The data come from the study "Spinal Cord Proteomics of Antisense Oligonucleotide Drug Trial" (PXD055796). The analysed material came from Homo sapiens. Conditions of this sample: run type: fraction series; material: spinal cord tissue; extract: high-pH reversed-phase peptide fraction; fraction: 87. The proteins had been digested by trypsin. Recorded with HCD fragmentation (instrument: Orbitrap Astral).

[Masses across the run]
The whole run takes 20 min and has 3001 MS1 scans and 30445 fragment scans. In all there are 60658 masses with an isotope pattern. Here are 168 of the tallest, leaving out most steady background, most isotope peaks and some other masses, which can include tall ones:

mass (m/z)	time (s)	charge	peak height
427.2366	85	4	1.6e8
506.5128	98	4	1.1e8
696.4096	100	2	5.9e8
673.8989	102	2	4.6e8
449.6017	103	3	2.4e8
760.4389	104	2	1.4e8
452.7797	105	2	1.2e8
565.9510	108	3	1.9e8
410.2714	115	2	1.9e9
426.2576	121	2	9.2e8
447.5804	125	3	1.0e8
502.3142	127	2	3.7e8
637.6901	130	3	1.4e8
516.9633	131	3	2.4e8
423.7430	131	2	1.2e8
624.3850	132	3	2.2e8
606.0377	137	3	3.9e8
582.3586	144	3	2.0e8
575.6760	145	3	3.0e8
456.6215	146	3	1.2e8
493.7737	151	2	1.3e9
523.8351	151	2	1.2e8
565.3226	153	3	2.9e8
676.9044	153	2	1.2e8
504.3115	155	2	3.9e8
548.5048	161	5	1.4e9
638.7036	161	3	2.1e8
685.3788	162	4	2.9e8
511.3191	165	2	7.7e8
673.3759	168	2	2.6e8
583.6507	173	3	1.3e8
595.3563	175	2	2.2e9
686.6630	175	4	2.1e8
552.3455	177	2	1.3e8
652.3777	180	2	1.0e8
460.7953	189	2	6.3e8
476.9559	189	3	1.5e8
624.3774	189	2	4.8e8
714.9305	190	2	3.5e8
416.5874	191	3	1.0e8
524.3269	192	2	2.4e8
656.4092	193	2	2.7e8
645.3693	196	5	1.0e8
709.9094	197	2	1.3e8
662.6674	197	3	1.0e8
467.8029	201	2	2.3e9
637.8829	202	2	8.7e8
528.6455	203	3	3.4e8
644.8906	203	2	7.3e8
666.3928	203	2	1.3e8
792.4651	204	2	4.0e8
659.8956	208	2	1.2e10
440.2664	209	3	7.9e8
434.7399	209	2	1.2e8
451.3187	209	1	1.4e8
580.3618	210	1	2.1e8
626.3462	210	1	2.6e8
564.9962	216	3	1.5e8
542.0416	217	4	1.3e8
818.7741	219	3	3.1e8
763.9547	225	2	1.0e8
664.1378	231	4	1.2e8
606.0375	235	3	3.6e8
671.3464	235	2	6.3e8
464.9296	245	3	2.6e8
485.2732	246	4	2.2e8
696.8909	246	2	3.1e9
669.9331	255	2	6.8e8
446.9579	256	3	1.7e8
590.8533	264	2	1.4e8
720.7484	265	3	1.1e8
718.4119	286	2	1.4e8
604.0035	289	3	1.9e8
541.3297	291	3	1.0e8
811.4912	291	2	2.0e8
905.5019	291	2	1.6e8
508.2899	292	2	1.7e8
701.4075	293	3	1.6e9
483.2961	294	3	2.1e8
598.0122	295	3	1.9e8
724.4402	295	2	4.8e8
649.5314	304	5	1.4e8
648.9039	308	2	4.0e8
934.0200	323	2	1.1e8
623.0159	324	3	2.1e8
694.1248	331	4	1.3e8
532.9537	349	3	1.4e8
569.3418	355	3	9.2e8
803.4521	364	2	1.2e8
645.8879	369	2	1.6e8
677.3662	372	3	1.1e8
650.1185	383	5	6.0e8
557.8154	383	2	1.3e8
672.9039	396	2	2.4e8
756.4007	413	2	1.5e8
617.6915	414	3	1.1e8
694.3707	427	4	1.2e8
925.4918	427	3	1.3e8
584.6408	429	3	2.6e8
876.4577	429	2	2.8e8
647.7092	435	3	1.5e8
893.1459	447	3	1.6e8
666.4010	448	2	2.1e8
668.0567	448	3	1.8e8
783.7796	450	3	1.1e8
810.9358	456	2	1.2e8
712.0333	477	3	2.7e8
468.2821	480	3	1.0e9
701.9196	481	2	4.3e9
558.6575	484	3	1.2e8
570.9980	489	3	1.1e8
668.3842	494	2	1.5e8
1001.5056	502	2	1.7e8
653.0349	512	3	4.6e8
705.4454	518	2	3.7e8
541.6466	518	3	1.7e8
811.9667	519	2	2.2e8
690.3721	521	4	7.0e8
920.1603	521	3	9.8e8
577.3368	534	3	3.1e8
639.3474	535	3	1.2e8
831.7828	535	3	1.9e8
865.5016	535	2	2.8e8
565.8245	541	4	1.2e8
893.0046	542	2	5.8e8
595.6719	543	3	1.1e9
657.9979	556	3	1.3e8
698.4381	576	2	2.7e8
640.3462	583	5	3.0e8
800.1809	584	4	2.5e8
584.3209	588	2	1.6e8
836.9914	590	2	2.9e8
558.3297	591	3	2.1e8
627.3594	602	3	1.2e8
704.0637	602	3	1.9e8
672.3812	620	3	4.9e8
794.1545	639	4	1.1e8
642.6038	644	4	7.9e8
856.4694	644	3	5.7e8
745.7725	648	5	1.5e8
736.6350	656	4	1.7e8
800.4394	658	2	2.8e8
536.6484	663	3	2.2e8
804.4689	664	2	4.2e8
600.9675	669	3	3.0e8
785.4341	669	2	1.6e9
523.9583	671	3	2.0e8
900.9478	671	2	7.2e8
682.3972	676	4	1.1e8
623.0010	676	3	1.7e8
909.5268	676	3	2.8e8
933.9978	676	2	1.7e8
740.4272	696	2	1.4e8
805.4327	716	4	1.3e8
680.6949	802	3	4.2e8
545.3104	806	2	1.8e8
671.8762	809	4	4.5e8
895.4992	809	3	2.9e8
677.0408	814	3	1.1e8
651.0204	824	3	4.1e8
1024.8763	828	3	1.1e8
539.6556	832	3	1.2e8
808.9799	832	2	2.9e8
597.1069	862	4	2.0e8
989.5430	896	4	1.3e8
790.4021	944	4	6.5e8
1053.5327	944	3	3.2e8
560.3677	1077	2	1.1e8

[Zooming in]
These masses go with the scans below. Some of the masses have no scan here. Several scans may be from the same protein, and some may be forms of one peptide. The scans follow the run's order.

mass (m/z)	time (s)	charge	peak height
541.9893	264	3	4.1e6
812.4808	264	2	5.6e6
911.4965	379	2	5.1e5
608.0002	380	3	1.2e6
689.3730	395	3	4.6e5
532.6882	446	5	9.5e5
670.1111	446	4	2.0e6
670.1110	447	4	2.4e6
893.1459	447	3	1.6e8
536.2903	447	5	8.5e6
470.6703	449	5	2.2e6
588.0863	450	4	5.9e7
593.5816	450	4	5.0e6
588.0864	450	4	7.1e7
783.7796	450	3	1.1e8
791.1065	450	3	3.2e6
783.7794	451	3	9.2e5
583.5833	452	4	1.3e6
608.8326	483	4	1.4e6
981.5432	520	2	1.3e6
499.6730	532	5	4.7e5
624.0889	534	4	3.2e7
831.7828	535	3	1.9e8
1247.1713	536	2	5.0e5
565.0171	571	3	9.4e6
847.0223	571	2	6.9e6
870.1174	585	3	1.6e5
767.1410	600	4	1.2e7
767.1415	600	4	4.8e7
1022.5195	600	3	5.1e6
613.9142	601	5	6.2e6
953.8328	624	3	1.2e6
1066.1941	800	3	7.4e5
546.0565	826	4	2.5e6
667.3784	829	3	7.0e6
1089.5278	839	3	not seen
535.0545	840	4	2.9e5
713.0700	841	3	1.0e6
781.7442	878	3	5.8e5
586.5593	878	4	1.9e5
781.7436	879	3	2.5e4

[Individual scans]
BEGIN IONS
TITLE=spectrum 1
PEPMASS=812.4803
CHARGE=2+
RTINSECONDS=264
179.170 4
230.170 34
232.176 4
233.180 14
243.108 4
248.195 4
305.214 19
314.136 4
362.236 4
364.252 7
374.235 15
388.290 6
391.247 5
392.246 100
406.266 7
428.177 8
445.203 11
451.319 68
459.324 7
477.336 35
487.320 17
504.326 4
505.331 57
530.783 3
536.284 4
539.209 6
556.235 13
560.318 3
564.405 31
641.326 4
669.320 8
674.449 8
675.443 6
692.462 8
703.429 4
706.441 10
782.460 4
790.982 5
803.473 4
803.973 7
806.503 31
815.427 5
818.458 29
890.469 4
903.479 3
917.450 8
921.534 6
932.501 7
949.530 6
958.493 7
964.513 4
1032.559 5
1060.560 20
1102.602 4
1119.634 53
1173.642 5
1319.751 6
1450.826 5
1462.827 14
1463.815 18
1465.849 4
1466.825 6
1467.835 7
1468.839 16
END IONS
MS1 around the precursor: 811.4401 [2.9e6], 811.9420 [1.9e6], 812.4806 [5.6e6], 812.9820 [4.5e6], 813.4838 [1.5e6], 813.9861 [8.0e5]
Fragment matches: 392.25 b1, 451.32 y1, 505.33 b2, 1119.63 y7, 477.34 a2, 564.41 y2, 806.50 y4, 818.46 b5, 1060.56 b7, 305.21 tag ion, 487.32 b2-H2O, 556.24 int(PTDNQ), 674.45 y3-H2O, 669.32 int(PTDNQI), 692.46 y3, 428.18 int(PTDN), 803.97 precursor-NH3++, 364.25 a1, 932.50 b6, 921.53 y5, 1032.56 a7, 1173.64 b8, 1102.60 y7-NH3, 803.47 precursor-H2O++, 243.11 int(NQ), 314.14 int(PTD), 703.43 b4, 560.32 y7++
Likeliest peptide: (tmtpro)-SIPTDNQIK(tmtpro)
Confidence: confident, 99%

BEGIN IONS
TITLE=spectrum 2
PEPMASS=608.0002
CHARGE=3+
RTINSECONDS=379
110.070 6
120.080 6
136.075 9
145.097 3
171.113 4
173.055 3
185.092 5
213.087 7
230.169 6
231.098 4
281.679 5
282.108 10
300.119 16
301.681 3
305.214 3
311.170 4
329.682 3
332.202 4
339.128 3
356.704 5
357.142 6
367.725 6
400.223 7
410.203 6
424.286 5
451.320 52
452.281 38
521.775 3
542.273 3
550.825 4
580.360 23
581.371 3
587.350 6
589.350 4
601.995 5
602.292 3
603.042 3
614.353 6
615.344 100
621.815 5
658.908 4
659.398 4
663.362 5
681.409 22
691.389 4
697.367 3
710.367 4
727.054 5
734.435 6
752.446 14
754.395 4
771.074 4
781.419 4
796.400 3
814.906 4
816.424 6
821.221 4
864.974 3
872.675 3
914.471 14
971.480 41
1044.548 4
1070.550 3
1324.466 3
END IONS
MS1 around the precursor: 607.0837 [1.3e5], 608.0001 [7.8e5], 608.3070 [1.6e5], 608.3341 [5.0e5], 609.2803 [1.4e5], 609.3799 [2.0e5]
Fragment matches: 615.34 b2, 451.32 y1, 971.48 b6, 452.28 b1, 580.36 y2, 681.41 y3, 300.12 int(PSD), 752.45 y4, 914.47 b5, 282.11 int(PSD-H2O), 136.08 immonium Y, 213.09 int(TE-H2O), 734.44 y4-H2O, 367.73 y4-H2O++, 120.08 immonium F, 587.35 a2, 357.14 int(PSDG), 281.68 y2-H2O++, 424.29 a1, 185.09 int(PS), 602.00 precursor-H2O+++, 332.20 y3-H2O++, 171.11 int(VA), 781.42 b4-H2O, 231.10 int(TE), 305.21 tag ion, 1070.55 b7, 173.06 int(DG)
Likeliest peptide: (tmtpro)-FYPSDGVATEK(tmtpro)
Confidence: confident, 99%

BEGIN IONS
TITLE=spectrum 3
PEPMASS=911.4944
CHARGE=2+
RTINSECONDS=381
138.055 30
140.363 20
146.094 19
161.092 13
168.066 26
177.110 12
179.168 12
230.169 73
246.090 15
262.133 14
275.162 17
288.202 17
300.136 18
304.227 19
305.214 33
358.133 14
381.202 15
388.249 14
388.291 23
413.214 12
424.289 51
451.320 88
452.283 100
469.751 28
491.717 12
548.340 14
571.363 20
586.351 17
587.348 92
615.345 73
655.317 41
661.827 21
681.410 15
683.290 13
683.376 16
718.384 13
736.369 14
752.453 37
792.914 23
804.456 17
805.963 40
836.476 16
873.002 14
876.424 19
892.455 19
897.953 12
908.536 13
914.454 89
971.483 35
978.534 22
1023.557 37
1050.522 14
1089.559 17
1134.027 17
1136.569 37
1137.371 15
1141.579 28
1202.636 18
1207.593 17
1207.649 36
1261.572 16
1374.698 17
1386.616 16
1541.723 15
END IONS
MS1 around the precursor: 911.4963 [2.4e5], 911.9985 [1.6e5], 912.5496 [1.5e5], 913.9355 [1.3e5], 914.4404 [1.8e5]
The same neutral mass as scan 2, in a different charge state and at about the same time. The peaks in common include that scan's b1, b2, b5, b6, y1, y3 and y4.
Fragment matches: 452.28 b1, 587.35 a2, 914.45 b5, 451.32 y1, 615.35 b2, 424.29 a1, 752.45 y4, 1023.56 y7, 1207.65 y9, 971.48 b6, 305.21 tag ion, 1141.58 b8, 681.41 y3, 908.54 y6
Likeliest peptide: (tmtpro)-FYPSDGVATEK(tmtpro)
Confidence: confident, 99%

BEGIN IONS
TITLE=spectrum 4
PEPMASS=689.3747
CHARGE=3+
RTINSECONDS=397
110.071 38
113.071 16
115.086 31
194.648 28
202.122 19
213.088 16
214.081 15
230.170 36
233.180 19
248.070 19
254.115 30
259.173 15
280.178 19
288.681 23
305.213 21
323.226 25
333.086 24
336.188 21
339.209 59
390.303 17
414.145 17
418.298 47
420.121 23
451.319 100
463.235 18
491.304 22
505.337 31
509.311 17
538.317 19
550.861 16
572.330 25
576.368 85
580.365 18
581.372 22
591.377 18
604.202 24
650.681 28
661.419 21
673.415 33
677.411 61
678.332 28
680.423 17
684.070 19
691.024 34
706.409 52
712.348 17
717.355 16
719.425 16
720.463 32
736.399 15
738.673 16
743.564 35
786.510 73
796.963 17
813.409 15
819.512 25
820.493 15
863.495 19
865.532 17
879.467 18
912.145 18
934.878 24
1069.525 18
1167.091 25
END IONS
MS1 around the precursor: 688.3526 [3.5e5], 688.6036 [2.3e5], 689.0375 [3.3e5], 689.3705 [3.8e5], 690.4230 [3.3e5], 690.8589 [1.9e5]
Fragment matches: 451.32 y1, 576.37 b3, 786.51 b5, 677.41 y3, 339.21 y3++, 418.30 b1, 673.42 b4, 505.34 b2, 604.20 int(PSSC(cam)GD), 333.09 int(C(cam)GD), 420.12 int(SC(cam)GD), 305.21 tag ion, 580.37 y2, 865.53 b6-H2O, 390.30 a1
Likeliest peptide: (tmtpro)-LSAPLPSSC(cam)GDPEK(tmtpro)
Confidence: confident, 99%

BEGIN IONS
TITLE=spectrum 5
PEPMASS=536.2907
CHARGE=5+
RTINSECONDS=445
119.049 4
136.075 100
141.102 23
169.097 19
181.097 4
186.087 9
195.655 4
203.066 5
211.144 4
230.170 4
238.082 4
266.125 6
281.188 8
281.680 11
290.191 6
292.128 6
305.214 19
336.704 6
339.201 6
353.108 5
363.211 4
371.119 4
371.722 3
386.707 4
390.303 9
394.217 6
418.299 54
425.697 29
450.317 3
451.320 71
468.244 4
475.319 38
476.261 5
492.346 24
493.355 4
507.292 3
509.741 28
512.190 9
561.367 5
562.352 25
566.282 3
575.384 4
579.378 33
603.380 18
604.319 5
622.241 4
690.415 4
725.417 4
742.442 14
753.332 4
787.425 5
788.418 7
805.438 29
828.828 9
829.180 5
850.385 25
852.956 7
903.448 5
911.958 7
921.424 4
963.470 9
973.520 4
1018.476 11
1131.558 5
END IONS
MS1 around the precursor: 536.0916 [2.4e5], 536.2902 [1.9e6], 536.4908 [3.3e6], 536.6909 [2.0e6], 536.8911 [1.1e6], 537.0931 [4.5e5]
Fragment matches: 136.08 immonium Y, 451.32 y1, 418.30 b1, 475.32 b2, 579.38 y2, 805.44 b5, 562.35 y2-NH3, 141.10 int(PA-CO), 305.21 tag ion, 169.10 int(PA), 603.38 b3, 742.44 y3, 281.68 y2-NH3++, 390.30 a1, 512.19 int(HQMD), 186.09 int(GQ), 911.96 b14++, 852.96 y11++, 788.42 b5-NH3, 339.20 int(PLQ), 266.13 int(QH), 292.13 int(YQ), 290.19 y2++, 203.07 int(SD), 476.26 int(PLQH), 604.32 int(PLQHQ), 787.43 b5-H2O, 903.45 b14-NH3++, 561.37 y2-H2O, 973.52 b7, 690.42 b4, 725.42 y3-NH3, 363.21 y3-NH3++, 575.38 a3, 211.14 int(PL), 371.72 y3++, 507.29 int(PAPLQ)
Likeliest peptide: (tmtpro)-LGQSDPAPLQHQMDIYQK(tmtpro)
Confidence: confident, 99%

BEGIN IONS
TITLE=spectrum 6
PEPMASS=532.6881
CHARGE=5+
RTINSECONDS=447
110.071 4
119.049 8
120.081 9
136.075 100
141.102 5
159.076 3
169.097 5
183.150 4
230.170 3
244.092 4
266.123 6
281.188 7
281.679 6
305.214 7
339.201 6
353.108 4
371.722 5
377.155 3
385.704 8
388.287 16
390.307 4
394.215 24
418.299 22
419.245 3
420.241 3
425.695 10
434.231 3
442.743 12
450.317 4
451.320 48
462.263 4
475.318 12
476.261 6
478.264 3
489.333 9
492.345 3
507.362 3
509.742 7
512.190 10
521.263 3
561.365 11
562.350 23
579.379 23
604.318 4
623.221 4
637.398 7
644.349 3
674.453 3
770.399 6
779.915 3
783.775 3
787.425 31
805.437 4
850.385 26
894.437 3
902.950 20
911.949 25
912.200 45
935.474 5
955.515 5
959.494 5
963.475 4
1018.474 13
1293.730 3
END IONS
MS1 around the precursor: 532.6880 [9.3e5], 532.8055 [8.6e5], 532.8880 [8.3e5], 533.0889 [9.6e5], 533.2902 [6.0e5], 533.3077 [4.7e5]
Fragment matches: nothing assigned
Likeliest peptide: none found

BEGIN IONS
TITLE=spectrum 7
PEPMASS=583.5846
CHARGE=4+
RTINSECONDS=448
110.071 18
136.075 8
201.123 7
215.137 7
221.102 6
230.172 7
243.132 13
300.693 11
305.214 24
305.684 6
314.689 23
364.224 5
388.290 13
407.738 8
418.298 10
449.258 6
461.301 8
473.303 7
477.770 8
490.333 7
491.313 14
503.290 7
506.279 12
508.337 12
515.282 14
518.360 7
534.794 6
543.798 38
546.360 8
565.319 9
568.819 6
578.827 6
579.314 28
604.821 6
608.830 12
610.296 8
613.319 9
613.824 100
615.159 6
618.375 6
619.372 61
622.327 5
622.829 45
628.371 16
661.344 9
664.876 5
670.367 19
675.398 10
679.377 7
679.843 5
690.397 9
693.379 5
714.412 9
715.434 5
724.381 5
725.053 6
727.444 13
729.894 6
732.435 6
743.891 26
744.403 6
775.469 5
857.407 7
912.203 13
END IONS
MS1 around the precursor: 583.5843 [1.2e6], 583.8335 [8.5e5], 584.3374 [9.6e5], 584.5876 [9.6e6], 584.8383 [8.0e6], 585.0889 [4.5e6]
Fragment matches: 613.82 b11-H2O++, 619.37 y3, 622.83 b11++, 543.80 b9++, 579.31 b10++, 743.89 b13++, 305.21 tag ion, 314.69 b3++, 670.37 b12-H2O++, 110.07 immonium H, 628.37 b3, 515.28 b8++, 491.31 b2, 243.13 int(LE), 727.44 b4, 508.34 y2, 506.28 b8-H2O++, 477.77 b7-H2O++, 407.74 b5++, 473.30 b2-H2O, 490.33 y2-H2O, 215.14 int(LE-CO), 679.38 b12++, 201.12 int(SL), 534.79 b9-H2O++, 449.26 b6-H2O++, 305.68 b3-H2O++, 364.22 b4++, 715.43 y4-NH3
Likeliest peptide: (tmtpro)-VSHVSTGGGASLELLE(-h2o)GK(tmtpro)
Confidence: leaning, 80%

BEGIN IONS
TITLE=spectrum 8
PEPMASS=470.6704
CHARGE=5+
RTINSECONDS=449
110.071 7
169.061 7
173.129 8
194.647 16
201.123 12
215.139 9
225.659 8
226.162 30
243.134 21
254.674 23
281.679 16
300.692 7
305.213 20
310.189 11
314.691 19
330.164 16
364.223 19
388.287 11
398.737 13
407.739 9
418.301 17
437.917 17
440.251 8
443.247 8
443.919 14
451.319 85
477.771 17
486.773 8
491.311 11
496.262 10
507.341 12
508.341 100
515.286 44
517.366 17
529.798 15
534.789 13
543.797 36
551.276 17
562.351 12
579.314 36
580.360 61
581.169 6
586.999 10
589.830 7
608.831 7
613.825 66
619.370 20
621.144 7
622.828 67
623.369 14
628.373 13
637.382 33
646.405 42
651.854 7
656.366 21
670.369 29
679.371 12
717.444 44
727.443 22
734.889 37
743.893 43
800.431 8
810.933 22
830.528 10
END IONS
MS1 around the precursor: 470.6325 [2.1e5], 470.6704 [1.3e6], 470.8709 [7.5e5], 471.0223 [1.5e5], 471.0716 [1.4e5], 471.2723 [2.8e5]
Fragment matches: 508.34 y2, 451.32 y1, 622.83 b11++, 613.83 b11-H2O++, 515.29 b8++, 743.89 b13++, 734.89 b13-H2O++, 579.31 b10++, 543.80 b9++, 637.38 y3, 226.16 y1++, 670.37 b12-H2O++, 254.67 y2++, 727.44 b4, 243.13 int(LE), 305.21 tag ion, 619.37 y3-H2O, 314.69 b3++, 364.22 b4++, 477.77 b7-H2O++, 330.16 int(SLE), 623.37 y9-H2O++, 398.74 b5-H2O++, 628.37 b3, 534.79 b9-H2O++, 679.37 b12++, 201.12 int(SL), 491.31 b2, 310.19 y3-H2O++, 407.74 b5++, 215.14 int(LE-CO), 800.43 b14++, 486.77 b7++, 443.25 int(SLEL), 173.13 int(SL-CO), 110.07 immonium H
Likeliest peptide: (tmtpro)-VSHVSTGGGASLELLEGK(tmtpro)
Confidence: confident, 99%

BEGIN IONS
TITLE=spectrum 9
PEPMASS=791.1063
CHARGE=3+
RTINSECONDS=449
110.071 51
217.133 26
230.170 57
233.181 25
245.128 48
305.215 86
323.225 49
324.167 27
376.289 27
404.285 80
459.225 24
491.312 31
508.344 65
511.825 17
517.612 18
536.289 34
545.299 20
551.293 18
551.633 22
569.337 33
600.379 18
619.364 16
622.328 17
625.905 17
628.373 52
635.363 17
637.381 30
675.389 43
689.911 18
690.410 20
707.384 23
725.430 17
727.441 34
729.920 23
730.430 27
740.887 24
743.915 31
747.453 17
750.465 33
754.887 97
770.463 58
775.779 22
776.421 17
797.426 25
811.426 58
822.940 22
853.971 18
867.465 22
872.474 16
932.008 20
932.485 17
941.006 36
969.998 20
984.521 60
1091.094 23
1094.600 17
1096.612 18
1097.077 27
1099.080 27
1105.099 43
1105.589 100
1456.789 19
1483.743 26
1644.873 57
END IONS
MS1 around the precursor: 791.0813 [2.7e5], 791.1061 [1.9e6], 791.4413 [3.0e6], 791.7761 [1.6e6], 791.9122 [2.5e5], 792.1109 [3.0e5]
Against scan 8, the neutral mass is about 21.98 Da heavier. Shared peaks include that scan's b2, b3, b4, y2 and y3. Moved by the same mass, divided by the ion's charge: that scan's b13++ to 754.89, b14++ to 811.43.
Fragment matches: 754.89 b13++, 305.22 tag ion, 404.29 b1, 508.34 y2, 984.52 y17++, 811.43 b14++, 1644.87 y14, 628.37 b3, 110.07 immonium H, 941.01 y16++, 727.44 b4, 750.47 y4, 491.31 b2, 637.38 y3, 324.17 int(SHV), 376.29 a1, 822.94 y14++, 932.01 y16-H2O++, 1456.79 y12, 600.38 a3, 932.49 b16++, 619.36 y3-H2O, 872.47 y15++
Likeliest peptide: (tmtpro)-VSHVSTGGGASLELLEGK(tmtpro) with a sodium ion in place of a proton (+21.982 Da) (unlocalised)
Confidence: fairly confident, 90%

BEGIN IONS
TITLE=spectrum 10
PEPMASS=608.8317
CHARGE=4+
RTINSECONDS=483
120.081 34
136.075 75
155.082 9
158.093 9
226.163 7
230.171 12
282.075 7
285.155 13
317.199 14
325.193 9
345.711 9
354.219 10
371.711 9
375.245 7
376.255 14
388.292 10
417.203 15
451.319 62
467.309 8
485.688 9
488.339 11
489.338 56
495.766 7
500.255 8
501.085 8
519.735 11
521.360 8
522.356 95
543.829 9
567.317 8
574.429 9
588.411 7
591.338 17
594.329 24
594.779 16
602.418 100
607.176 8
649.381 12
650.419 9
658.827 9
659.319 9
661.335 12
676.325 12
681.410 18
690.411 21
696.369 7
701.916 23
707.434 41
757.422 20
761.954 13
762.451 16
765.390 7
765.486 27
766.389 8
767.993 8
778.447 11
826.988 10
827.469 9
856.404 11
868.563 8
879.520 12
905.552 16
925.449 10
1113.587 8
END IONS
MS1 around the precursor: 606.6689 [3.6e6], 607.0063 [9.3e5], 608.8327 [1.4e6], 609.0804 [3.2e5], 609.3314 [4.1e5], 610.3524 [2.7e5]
Fragment matches: 602.42 b3, 522.36 y2, 136.08 immonium Y, 451.32 y1, 489.34 b2, 707.43 y4, 120.08 immonium F, 765.49 b4, 690.41 y4-NH3, 317.20 y3-NH3++, 376.26 b1, 285.16 int(QVG), 879.52 b5, 354.22 y4++, 650.42 y3, 345.71 y4-NH3++, 574.43 a3, 226.16 y1++
Likeliest peptide: (tmtpro)-AIIYNNNEDFQVGQAK(tmtpro)
Confidence: confident, 99%

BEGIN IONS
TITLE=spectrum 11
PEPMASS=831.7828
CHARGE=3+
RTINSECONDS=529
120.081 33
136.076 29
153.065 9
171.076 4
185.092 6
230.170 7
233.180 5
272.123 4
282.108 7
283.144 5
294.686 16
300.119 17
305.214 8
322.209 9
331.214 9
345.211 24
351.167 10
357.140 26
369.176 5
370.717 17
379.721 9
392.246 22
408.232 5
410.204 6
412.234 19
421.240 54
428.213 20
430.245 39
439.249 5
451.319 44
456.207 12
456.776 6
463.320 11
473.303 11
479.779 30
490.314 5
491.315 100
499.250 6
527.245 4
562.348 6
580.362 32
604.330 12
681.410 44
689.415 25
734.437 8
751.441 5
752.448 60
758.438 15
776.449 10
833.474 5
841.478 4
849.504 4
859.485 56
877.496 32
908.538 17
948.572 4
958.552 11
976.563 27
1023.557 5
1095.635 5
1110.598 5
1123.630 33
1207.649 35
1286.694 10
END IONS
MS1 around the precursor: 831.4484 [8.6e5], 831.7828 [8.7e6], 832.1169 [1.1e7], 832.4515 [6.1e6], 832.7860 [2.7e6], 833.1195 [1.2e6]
Against scan 2, the neutral mass is about 671.35 Da heavier. The peaks in common include that scan's y1, y2, y3 and y4. Moved by the same mass: that scan's b1 to 1123.63 (b8 here), b2 to 1286.69 (b9 here).
Fragment matches: 491.32 b2, 752.45 y4, 859.49 b6-H2O, 681.41 y3, 451.32 y1, 1207.65 y9, 120.08 immonium F, 1123.63 b8, 877.50 b6, 580.36 y2, 136.08 immonium Y, 976.56 b7, 357.14 int(PSDG), 689.42 b4, 392.25 b1, 908.54 y6, 300.12 int(PSD), 758.44 b5-H2O, 456.21 int(PSDGV), 604.33 y9++, 958.55 b7-H2O, 473.30 b2-H2O, 463.32 a2, 1286.69 b9, 776.45 b5, 305.21 tag ion, 734.44 y4-H2O, 282.11 int(PSD-H2O), 562.35 y2-H2O, 185.09 int(PS), 410.20 int(VFY), 1110.60 y8, 1095.64 a8, 1023.56 y7, 527.25 int(PSDGVA), 272.12 int(DGV), 948.57 a7, 849.50 a6
Likeliest peptide: (tmtpro)-SVPTSTVFYPSDGVATEK(tmtpro)
Confidence: confident, 99%

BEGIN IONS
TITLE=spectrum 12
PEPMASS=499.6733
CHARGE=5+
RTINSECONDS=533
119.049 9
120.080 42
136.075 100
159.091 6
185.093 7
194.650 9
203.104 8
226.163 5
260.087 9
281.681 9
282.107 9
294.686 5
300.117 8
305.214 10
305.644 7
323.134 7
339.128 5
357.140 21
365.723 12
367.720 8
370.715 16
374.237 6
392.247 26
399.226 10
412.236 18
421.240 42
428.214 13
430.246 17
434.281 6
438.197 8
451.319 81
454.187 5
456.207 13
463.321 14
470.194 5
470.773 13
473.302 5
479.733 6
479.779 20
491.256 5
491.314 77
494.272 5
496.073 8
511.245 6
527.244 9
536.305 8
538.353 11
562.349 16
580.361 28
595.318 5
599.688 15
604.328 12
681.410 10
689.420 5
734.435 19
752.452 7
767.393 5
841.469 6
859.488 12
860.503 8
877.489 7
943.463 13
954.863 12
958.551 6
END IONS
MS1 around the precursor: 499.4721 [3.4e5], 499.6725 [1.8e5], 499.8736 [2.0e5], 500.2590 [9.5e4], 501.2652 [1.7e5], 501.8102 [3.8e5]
Fragment matches: 136.08 immonium Y, 451.32 y1, 491.31 b2, 120.08 immonium F, 580.36 y2, 392.25 b1, 357.14 int(PSDG), 734.44 y4-H2O, 562.35 y2-H2O, 463.32 a2, 456.21 int(PSDGV), 859.49 b6-H2O, 604.33 y9++, 305.21 tag ion, 681.41 y3, 281.68 y2-H2O++, 260.09 int(SDG), 282.11 int(PSD-H2O), 527.24 int(PSDGVA), 367.72 y4-H2O++, 300.12 int(PSD), 752.45 y4, 185.09 int(PS), 877.49 b6, 958.55 b7-H2O, 226.16 y1++, 595.32 y9-H2O++, 689.42 b4, 473.30 b2-H2O
Likeliest peptide: (tmtpro)-SVPTSTVFYPSDGVATEK(tmtpro) via the M+1 peak
Confidence: confident, 99%

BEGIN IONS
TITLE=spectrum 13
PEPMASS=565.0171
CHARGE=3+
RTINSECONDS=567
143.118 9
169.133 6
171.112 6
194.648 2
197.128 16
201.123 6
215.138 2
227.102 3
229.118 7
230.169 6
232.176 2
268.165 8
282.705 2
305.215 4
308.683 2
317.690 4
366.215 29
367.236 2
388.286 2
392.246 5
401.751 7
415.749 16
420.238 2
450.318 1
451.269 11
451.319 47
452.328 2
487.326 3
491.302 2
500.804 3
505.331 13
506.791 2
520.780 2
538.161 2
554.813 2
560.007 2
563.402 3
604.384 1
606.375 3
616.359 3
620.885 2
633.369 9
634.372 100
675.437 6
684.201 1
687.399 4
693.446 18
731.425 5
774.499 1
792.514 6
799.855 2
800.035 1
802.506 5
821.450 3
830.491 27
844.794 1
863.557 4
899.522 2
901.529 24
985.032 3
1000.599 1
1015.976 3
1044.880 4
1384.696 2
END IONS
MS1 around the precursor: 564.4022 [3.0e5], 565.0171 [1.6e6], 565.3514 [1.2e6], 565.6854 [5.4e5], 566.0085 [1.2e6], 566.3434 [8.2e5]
Fragment matches: 634.37 b3, 451.32 y1, 830.49 b5, 901.53 b6, 693.45 y3, 197.13 int(PV), 505.33 b2, 143.12 int(VA-CO), 268.17 int(PVA), 229.12 int(VE), 169.13 int(PV-CO), 675.44 y3-H2O, 792.51 y4, 201.12 int(VE-CO), 171.11 int(VA), 392.25 b1, 731.43 b4, 305.22 tag ion, 863.56 y5, 606.38 a3, 227.10 int(EP), 616.36 b3-H2O, 282.71 y2++, 367.24 int(PVAV), 774.50 y4-H2O, 1000.60 b7
Likeliest peptide: (tmtpro)-SLEPVAVELK(tmtpro)
Confidence: confident, 99%

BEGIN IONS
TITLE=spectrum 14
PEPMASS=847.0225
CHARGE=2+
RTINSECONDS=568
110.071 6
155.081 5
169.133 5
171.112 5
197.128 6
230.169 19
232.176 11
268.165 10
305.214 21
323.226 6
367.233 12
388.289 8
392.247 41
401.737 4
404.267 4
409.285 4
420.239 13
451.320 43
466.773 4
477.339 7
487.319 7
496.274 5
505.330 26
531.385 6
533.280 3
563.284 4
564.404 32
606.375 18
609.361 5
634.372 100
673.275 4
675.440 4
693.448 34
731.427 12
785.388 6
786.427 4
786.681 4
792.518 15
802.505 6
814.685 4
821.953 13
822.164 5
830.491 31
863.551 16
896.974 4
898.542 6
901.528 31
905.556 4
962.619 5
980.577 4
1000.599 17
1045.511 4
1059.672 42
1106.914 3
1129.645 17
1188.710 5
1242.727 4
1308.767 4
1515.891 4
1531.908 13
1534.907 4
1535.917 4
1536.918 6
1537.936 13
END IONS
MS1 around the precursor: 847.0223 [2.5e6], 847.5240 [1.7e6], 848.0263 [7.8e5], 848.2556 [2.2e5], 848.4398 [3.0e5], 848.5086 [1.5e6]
The same neutral mass as scan 13, at another charge and at about the same time. The peaks in common include that scan's b4, b5, b6, b7, y1, y3, y4 and y5.
Fragment matches: 634.37 b3, 451.32 y1, 1059.67 y7, 392.25 b1, 693.45 y3, 564.40 y2, 830.49 b5, 901.53 b6, 505.33 b2, 305.21 tag ion, 606.38 a3, 1129.65 b8, 1000.60 b7, 863.55 y5, 792.52 y4, 731.43 b4, 367.23 int(PVAV), 268.17 int(PVA), 487.32 b2-H2O, 477.34 a2, 197.13 int(PV), 962.62 y6, 609.36 int(PVAVEL), 169.13 int(PV-CO), 1188.71 y8, 496.27 int(PVAVE), 171.11 int(VA), 1242.73 b9, 675.44 y3-H2O
Likeliest peptide: (tmtpro)-SLEPVAVELK(tmtpro)
Confidence: confident, 99%

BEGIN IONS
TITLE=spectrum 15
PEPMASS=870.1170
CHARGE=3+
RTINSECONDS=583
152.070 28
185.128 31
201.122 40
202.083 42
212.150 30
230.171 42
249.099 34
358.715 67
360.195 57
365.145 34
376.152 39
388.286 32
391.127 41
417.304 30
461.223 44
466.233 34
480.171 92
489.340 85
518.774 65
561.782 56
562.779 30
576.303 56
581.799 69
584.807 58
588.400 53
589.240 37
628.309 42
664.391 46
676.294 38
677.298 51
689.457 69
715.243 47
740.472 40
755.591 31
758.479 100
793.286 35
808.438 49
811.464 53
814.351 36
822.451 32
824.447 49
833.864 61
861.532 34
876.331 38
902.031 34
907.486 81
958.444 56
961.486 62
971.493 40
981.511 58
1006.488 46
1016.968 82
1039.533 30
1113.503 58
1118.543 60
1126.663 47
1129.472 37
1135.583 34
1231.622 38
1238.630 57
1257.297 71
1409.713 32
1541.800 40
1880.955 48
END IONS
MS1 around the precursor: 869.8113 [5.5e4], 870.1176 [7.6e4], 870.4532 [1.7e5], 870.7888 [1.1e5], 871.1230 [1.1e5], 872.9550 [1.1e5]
Fragment matches: 758.48 b5-H2O, 489.34 b2, 907.49 y6-CH4SO, 689.46 b4, 588.40 b3, 824.45 y5, 971.49 y6
Likeliest peptide: (tmtpro)-LAVTSYNDIQDLM(ox)DSGNK(tmtpro)
Confidence: fairly confident, 90%

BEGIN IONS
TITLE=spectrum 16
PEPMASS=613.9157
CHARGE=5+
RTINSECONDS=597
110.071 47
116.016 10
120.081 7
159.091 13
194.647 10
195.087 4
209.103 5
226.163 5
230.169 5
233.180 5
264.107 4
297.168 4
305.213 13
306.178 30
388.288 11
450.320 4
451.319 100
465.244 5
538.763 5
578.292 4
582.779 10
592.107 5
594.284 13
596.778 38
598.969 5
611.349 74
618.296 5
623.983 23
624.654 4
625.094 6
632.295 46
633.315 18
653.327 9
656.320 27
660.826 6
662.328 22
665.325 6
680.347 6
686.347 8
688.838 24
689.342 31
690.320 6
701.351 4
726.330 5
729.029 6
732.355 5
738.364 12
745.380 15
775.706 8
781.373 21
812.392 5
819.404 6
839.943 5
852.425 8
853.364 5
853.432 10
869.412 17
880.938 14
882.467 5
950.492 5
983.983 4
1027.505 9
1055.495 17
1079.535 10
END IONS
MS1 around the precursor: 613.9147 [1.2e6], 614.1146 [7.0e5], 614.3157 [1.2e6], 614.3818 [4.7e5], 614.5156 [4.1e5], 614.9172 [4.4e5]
Fragment matches: 451.32 y1, 611.35 y2, 110.07 immonium H, 632.30 b8++, 596.78 b7++, 689.34 b9++ M+1, 306.18 y2++, 688.84 b9++, 662.33 b15+++, 781.37 b18+++, 633.32 b14+++, 1055.50 b6, 869.41 b5, 745.38 b10++, 880.94 b13++, 159.09 immonium W, 305.21 tag ion, 594.28 b2, 738.36 b17+++, 852.43 b12++, 120.08 immonium F, 665.33 b3, 812.39 b4, 465.24 b1, 226.16 y1++, 209.10 int(HA), 195.09 int(GH), 983.98 b15-H2O++
Likeliest peptide: (tmtpro)-C(cam)EAFGWHAIIVDGHSVEELC(cam)K(tmtpro)
Confidence: confident, 99%

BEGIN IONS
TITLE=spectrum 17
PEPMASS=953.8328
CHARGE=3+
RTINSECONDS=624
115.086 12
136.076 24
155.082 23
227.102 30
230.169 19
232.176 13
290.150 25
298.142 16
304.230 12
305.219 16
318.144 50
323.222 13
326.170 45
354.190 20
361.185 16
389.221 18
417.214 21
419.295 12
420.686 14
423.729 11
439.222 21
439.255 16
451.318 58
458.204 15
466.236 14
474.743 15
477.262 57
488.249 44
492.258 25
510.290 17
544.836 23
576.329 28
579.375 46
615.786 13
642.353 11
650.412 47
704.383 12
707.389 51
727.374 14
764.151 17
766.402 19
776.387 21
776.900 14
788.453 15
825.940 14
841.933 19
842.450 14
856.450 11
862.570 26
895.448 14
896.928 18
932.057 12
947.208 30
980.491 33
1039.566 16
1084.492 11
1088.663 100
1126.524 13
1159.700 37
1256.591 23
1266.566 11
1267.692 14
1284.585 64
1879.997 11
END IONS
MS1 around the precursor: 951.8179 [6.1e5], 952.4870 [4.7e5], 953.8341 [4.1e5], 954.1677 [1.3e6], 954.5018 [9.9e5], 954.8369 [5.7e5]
Fragment matches: 1088.66 y7, 1284.59 b10, 451.32 y1, 477.26 b2, 318.14 int(PGY), 650.41 y3, 579.38 y2, 326.17 int(PEV), 488.25 int(PGYVA), 1159.70 y8, 576.33 b3, 862.57 y5, 136.08 immonium Y, 544.84 y7++, 1256.59 a10, 417.21 int(PGYV), 776.39 b5-H2O, 510.29 int(PEVLA), 439.26 int(PEVL), 788.45 y12++, 895.45 b6, 1126.52 b8, 1266.57 b10-H2O
Likeliest peptide: (tmtpro)-GDVMSTAC(cam)GTPGYVAPEVLAQK(tmtpro)
Confidence: confident, 99%

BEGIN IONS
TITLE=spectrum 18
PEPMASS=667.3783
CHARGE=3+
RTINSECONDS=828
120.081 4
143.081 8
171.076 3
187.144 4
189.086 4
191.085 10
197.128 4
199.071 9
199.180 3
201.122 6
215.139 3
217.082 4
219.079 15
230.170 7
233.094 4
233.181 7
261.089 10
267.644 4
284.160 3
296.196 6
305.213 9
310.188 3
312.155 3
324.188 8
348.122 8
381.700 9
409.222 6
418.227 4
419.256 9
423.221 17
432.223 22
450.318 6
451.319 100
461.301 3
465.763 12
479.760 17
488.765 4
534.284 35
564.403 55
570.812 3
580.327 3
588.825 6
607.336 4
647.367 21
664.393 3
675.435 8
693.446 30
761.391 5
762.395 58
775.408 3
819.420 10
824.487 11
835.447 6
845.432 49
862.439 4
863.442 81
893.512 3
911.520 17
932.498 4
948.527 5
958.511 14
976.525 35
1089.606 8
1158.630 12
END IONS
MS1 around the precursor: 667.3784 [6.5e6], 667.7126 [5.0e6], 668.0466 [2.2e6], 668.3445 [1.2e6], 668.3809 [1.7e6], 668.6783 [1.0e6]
Fragment matches: 451.32 y1, 863.44 b5, 762.40 b4, 564.40 y2, 845.43 b5-H2O, 976.53 b6, 534.28 b2, 693.45 y3, 647.37 b3, 911.52 y5, 219.08 int(SM), 958.51 b6-H2O, 1158.63 b8-H2O, 824.49 y4, 191.09 int(SM-CO), 261.09 int(ME), 305.21 tag ion, 419.26 b1, 199.07 int(DT-H2O), 675.44 y3-H2O, 1089.61 b7, 348.12 int(SME), 201.12 int(LS), 835.45 a5, 948.53 a6, 197.13 int(TL-H2O), 189.09 int(DT-CO), 217.08 int(DT), 187.14 int(TL-CO), 233.09 int(ME-CO), 215.14 int(TL), 893.51 y5-H2O
Likeliest peptide: (tmtpro)-NDLDTLLSMEIK(tmtpro)
Confidence: confident, 99%

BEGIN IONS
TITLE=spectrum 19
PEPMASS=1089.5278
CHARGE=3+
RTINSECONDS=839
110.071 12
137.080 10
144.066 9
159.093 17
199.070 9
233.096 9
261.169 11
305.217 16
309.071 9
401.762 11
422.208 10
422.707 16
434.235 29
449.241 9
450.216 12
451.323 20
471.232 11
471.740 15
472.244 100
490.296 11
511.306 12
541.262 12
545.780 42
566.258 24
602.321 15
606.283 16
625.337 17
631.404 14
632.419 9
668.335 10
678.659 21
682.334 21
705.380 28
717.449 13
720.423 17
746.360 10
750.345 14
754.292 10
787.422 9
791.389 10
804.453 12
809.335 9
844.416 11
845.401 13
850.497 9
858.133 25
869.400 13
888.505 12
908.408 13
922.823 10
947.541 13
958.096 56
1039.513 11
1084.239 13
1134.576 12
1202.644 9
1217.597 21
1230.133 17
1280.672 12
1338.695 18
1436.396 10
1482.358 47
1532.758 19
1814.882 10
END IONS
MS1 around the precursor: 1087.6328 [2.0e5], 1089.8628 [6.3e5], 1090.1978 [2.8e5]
Fragment matches: 472.24 b6++, 545.78 b7++, 434.24 y4, 682.33 b9++, 1532.76 y16, 159.09 immonium W, 305.22 tag ion, 422.71 b5++, 606.28 y6, 602.32 b8++, 750.35 y8, 908.41 y10, 1134.58 y12, 110.07 immonium H, 844.42 b5, 1814.88 b13-NH3
Likeliest peptide: (tmtpro)-GHESEVFIC(cam)AWNPVSDLLASGSGDSTAR
Confidence: fairly confident, 90%

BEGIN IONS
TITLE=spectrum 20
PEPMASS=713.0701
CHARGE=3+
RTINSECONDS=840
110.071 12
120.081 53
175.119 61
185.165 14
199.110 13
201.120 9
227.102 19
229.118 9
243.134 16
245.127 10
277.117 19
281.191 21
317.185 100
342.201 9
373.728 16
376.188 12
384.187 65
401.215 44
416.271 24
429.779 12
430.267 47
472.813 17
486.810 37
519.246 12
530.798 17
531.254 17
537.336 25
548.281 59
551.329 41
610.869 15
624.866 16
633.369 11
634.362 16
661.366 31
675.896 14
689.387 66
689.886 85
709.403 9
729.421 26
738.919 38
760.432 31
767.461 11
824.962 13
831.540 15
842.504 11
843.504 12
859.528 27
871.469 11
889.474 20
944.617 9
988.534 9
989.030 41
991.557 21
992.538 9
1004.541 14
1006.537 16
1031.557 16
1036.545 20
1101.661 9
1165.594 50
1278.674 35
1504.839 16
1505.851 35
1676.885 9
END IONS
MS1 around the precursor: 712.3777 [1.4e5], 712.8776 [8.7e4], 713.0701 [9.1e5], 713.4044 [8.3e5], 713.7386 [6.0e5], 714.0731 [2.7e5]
Fragment matches: 317.19 b3++, 689.89 b9++ M+1, 689.39 b9++, 384.19 y3-NH3, 175.12 y1, 548.28 y4, 120.08 immonium F, 1165.59 y9, 430.27 b5++, 401.22 y3, 551.33 b7++, 738.92 b10++, 486.81 b6++, 1278.67 y10, 760.43 y6, 661.37 y5, 859.53 b5, 729.42 b4-NH3, 889.47 y7, 1036.55 y8, 277.12 int(EF), 227.10 int(PE), 531.25 y4-NH3, 373.73 b4++, 624.87 b8++, 243.13 int(IE), 1504.84 y12, 831.54 a5, 376.19 int(FEV), 519.25 int(IEFE), 843.50 b5-NH3 M+1, 871.47 y7-H2O, 842.50 b5-NH3, 633.37 b3, 245.13 int(FP), 1676.89 y14, 1101.66 b7, 229.12 int(DL), 342.20 int(DLI)
Likeliest peptide: (tmtpro)-RGDLIIEFEVIFPER
Confidence: confident, 99%

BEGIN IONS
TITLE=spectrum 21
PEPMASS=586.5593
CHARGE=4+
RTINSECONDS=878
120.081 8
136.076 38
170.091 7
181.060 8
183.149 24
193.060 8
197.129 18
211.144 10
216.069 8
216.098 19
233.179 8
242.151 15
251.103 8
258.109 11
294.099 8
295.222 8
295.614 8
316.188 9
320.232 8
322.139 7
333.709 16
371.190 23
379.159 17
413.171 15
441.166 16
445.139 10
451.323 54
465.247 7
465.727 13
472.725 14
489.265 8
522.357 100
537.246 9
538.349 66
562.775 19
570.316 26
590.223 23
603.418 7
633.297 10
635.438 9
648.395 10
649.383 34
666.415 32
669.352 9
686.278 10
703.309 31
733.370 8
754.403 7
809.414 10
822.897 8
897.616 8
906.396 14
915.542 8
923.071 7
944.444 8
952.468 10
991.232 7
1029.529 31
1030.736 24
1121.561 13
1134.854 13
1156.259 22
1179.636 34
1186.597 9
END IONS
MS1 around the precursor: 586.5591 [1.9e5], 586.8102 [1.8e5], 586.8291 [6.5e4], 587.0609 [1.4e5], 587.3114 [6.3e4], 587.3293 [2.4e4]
Fragment matches: 538.35 y2, 451.32 y1, 136.08 immonium Y, 649.38 y3-NH3, 666.42 y3, 703.31 b6, 570.32 y7-H2O++, 590.22 b5, 371.19 int(EQI), 379.16 int(YSQ), 333.71 y3++, 686.28 b6-NH3, 648.40 y3-H2O, 445.14 b4-NH3, 1186.60 b10, 944.44 b8
Likeliest peptide: NM(ox)AEQIIQEIYSQIQSK(tmtpro)
Confidence: fairly confident, 90%

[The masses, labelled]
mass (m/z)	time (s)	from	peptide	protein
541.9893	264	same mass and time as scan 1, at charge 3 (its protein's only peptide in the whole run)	(tmtpro)-SIPTDNQIK(tmtpro)	NQO1 (rests on one peptide)
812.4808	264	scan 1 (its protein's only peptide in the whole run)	(tmtpro)-SIPTDNQIK(tmtpro)	NQO1 (rests on one peptide)
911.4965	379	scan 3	(tmtpro)-FYPSDGVATEK(tmtpro)	TKT
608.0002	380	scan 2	(tmtpro)-FYPSDGVATEK(tmtpro)	TKT
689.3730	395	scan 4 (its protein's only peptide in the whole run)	(tmtpro)-LSAPLPSSC(cam)GDPEK(tmtpro)	RNF31 (rests on one peptide)
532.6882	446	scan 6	no label	-
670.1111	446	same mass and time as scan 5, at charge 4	(tmtpro)-LGQSDPAPLQHQMDIYQK(tmtpro)	TKT
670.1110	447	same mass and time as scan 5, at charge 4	(tmtpro)-LGQSDPAPLQHQMDIYQK(tmtpro)	TKT
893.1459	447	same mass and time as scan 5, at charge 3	(tmtpro)-LGQSDPAPLQHQMDIYQK(tmtpro)	TKT
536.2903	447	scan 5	(tmtpro)-LGQSDPAPLQHQMDIYQK(tmtpro)	TKT
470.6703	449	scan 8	(tmtpro)-VSHVSTGGGASLELLEGK(tmtpro)	PGK1 (or a close relative)
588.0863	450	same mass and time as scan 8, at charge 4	(tmtpro)-VSHVSTGGGASLELLEGK(tmtpro)	PGK1 (or a close relative)
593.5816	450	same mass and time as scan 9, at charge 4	(tmtpro)-VSHVSTGGGASLELLEGK(tmtpro) plus a sodium ion in place of a proton (+21.982 Da), site not determined	PGK1 (or a close relative)
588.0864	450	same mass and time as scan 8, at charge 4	(tmtpro)-VSHVSTGGGASLELLEGK(tmtpro)	PGK1 (or a close relative)
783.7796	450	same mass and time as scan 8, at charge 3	(tmtpro)-VSHVSTGGGASLELLEGK(tmtpro)	PGK1 (or a close relative)
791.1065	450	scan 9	(tmtpro)-VSHVSTGGGASLELLEGK(tmtpro) and a sodium ion in place of a proton (+21.982 Da), position not fixed by the fragments	PGK1 (or a close relative)
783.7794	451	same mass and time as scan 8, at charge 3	(tmtpro)-VSHVSTGGGASLELLEGK(tmtpro)	PGK1 (or a close relative)
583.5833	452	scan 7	(tmtpro)-VSHVSTGGGASLELLE(-h2o)GK(tmtpro) (uncertain)	PGK1 (or a close relative), if the peptide is right
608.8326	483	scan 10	(tmtpro)-AIIYNNNEDFQVGQAK(tmtpro)	TKT
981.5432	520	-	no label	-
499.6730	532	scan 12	(tmtpro)-SVPTSTVFYPSDGVATEK(tmtpro) via the M+1 peak	TKT
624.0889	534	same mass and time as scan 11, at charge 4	(tmtpro)-SVPTSTVFYPSDGVATEK(tmtpro)	TKT
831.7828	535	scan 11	(tmtpro)-SVPTSTVFYPSDGVATEK(tmtpro)	TKT
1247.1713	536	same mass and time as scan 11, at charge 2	(tmtpro)-SVPTSTVFYPSDGVATEK(tmtpro)	TKT
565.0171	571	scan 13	(tmtpro)-SLEPVAVELK(tmtpro)	PGK1
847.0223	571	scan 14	(tmtpro)-SLEPVAVELK(tmtpro)	PGK1
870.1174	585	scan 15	(tmtpro)-LAVTSYNDIQDLM(ox)DSGNK(tmtpro)	KIF1A
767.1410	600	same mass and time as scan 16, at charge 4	(tmtpro)-C(cam)EAFGWHAIIVDGHSVEELC(cam)K(tmtpro)	TKT
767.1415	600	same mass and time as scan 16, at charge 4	(tmtpro)-C(cam)EAFGWHAIIVDGHSVEELC(cam)K(tmtpro)	TKT
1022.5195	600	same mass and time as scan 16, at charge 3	(tmtpro)-C(cam)EAFGWHAIIVDGHSVEELC(cam)K(tmtpro)	TKT
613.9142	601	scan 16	(tmtpro)-C(cam)EAFGWHAIIVDGHSVEELC(cam)K(tmtpro)	TKT
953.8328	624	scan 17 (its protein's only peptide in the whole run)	(tmtpro)-GDVMSTAC(cam)GTPGYVAPEVLAQK(tmtpro)	CAMK1D (rests on one peptide)
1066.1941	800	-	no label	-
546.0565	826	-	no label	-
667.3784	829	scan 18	(tmtpro)-NDLDTLLSMEIK(tmtpro)	ELMO1
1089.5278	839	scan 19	(tmtpro)-GHESEVFIC(cam)AWNPVSDLLASGSGDSTAR	TBL1Y (or a close relative)
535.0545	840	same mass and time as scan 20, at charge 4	(tmtpro)-RGDLIIEFEVIFPER	DNAJB1
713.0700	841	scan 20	(tmtpro)-RGDLIIEFEVIFPER	DNAJB1
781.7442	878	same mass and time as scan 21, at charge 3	NM(ox)AEQIIQEIYSQIQSK(tmtpro)	TKT
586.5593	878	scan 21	NM(ox)AEQIIQEIYSQIQSK(tmtpro)	TKT
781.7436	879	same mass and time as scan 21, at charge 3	NM(ox)AEQIIQEIYSQIQSK(tmtpro)	TKT

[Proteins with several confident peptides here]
- Scans 2, 3, 5, 10, 11, 12, 16 and 21: 6 peptides of Transketolase (TKT, P29401). These scans cover residues 187-204, 206-226, 265-281, 439-456 and 478-493 of its 623 residues.
- Scans 8, 9, 13 and 14: 2 peptides of Phosphoglycerate kinase 1 (PGK1, P00558). These scans cover residues 77-86 and 389-406 of its 417 residues. 1 of the peptides could also come from a close relative. Scan 7 may belong here too.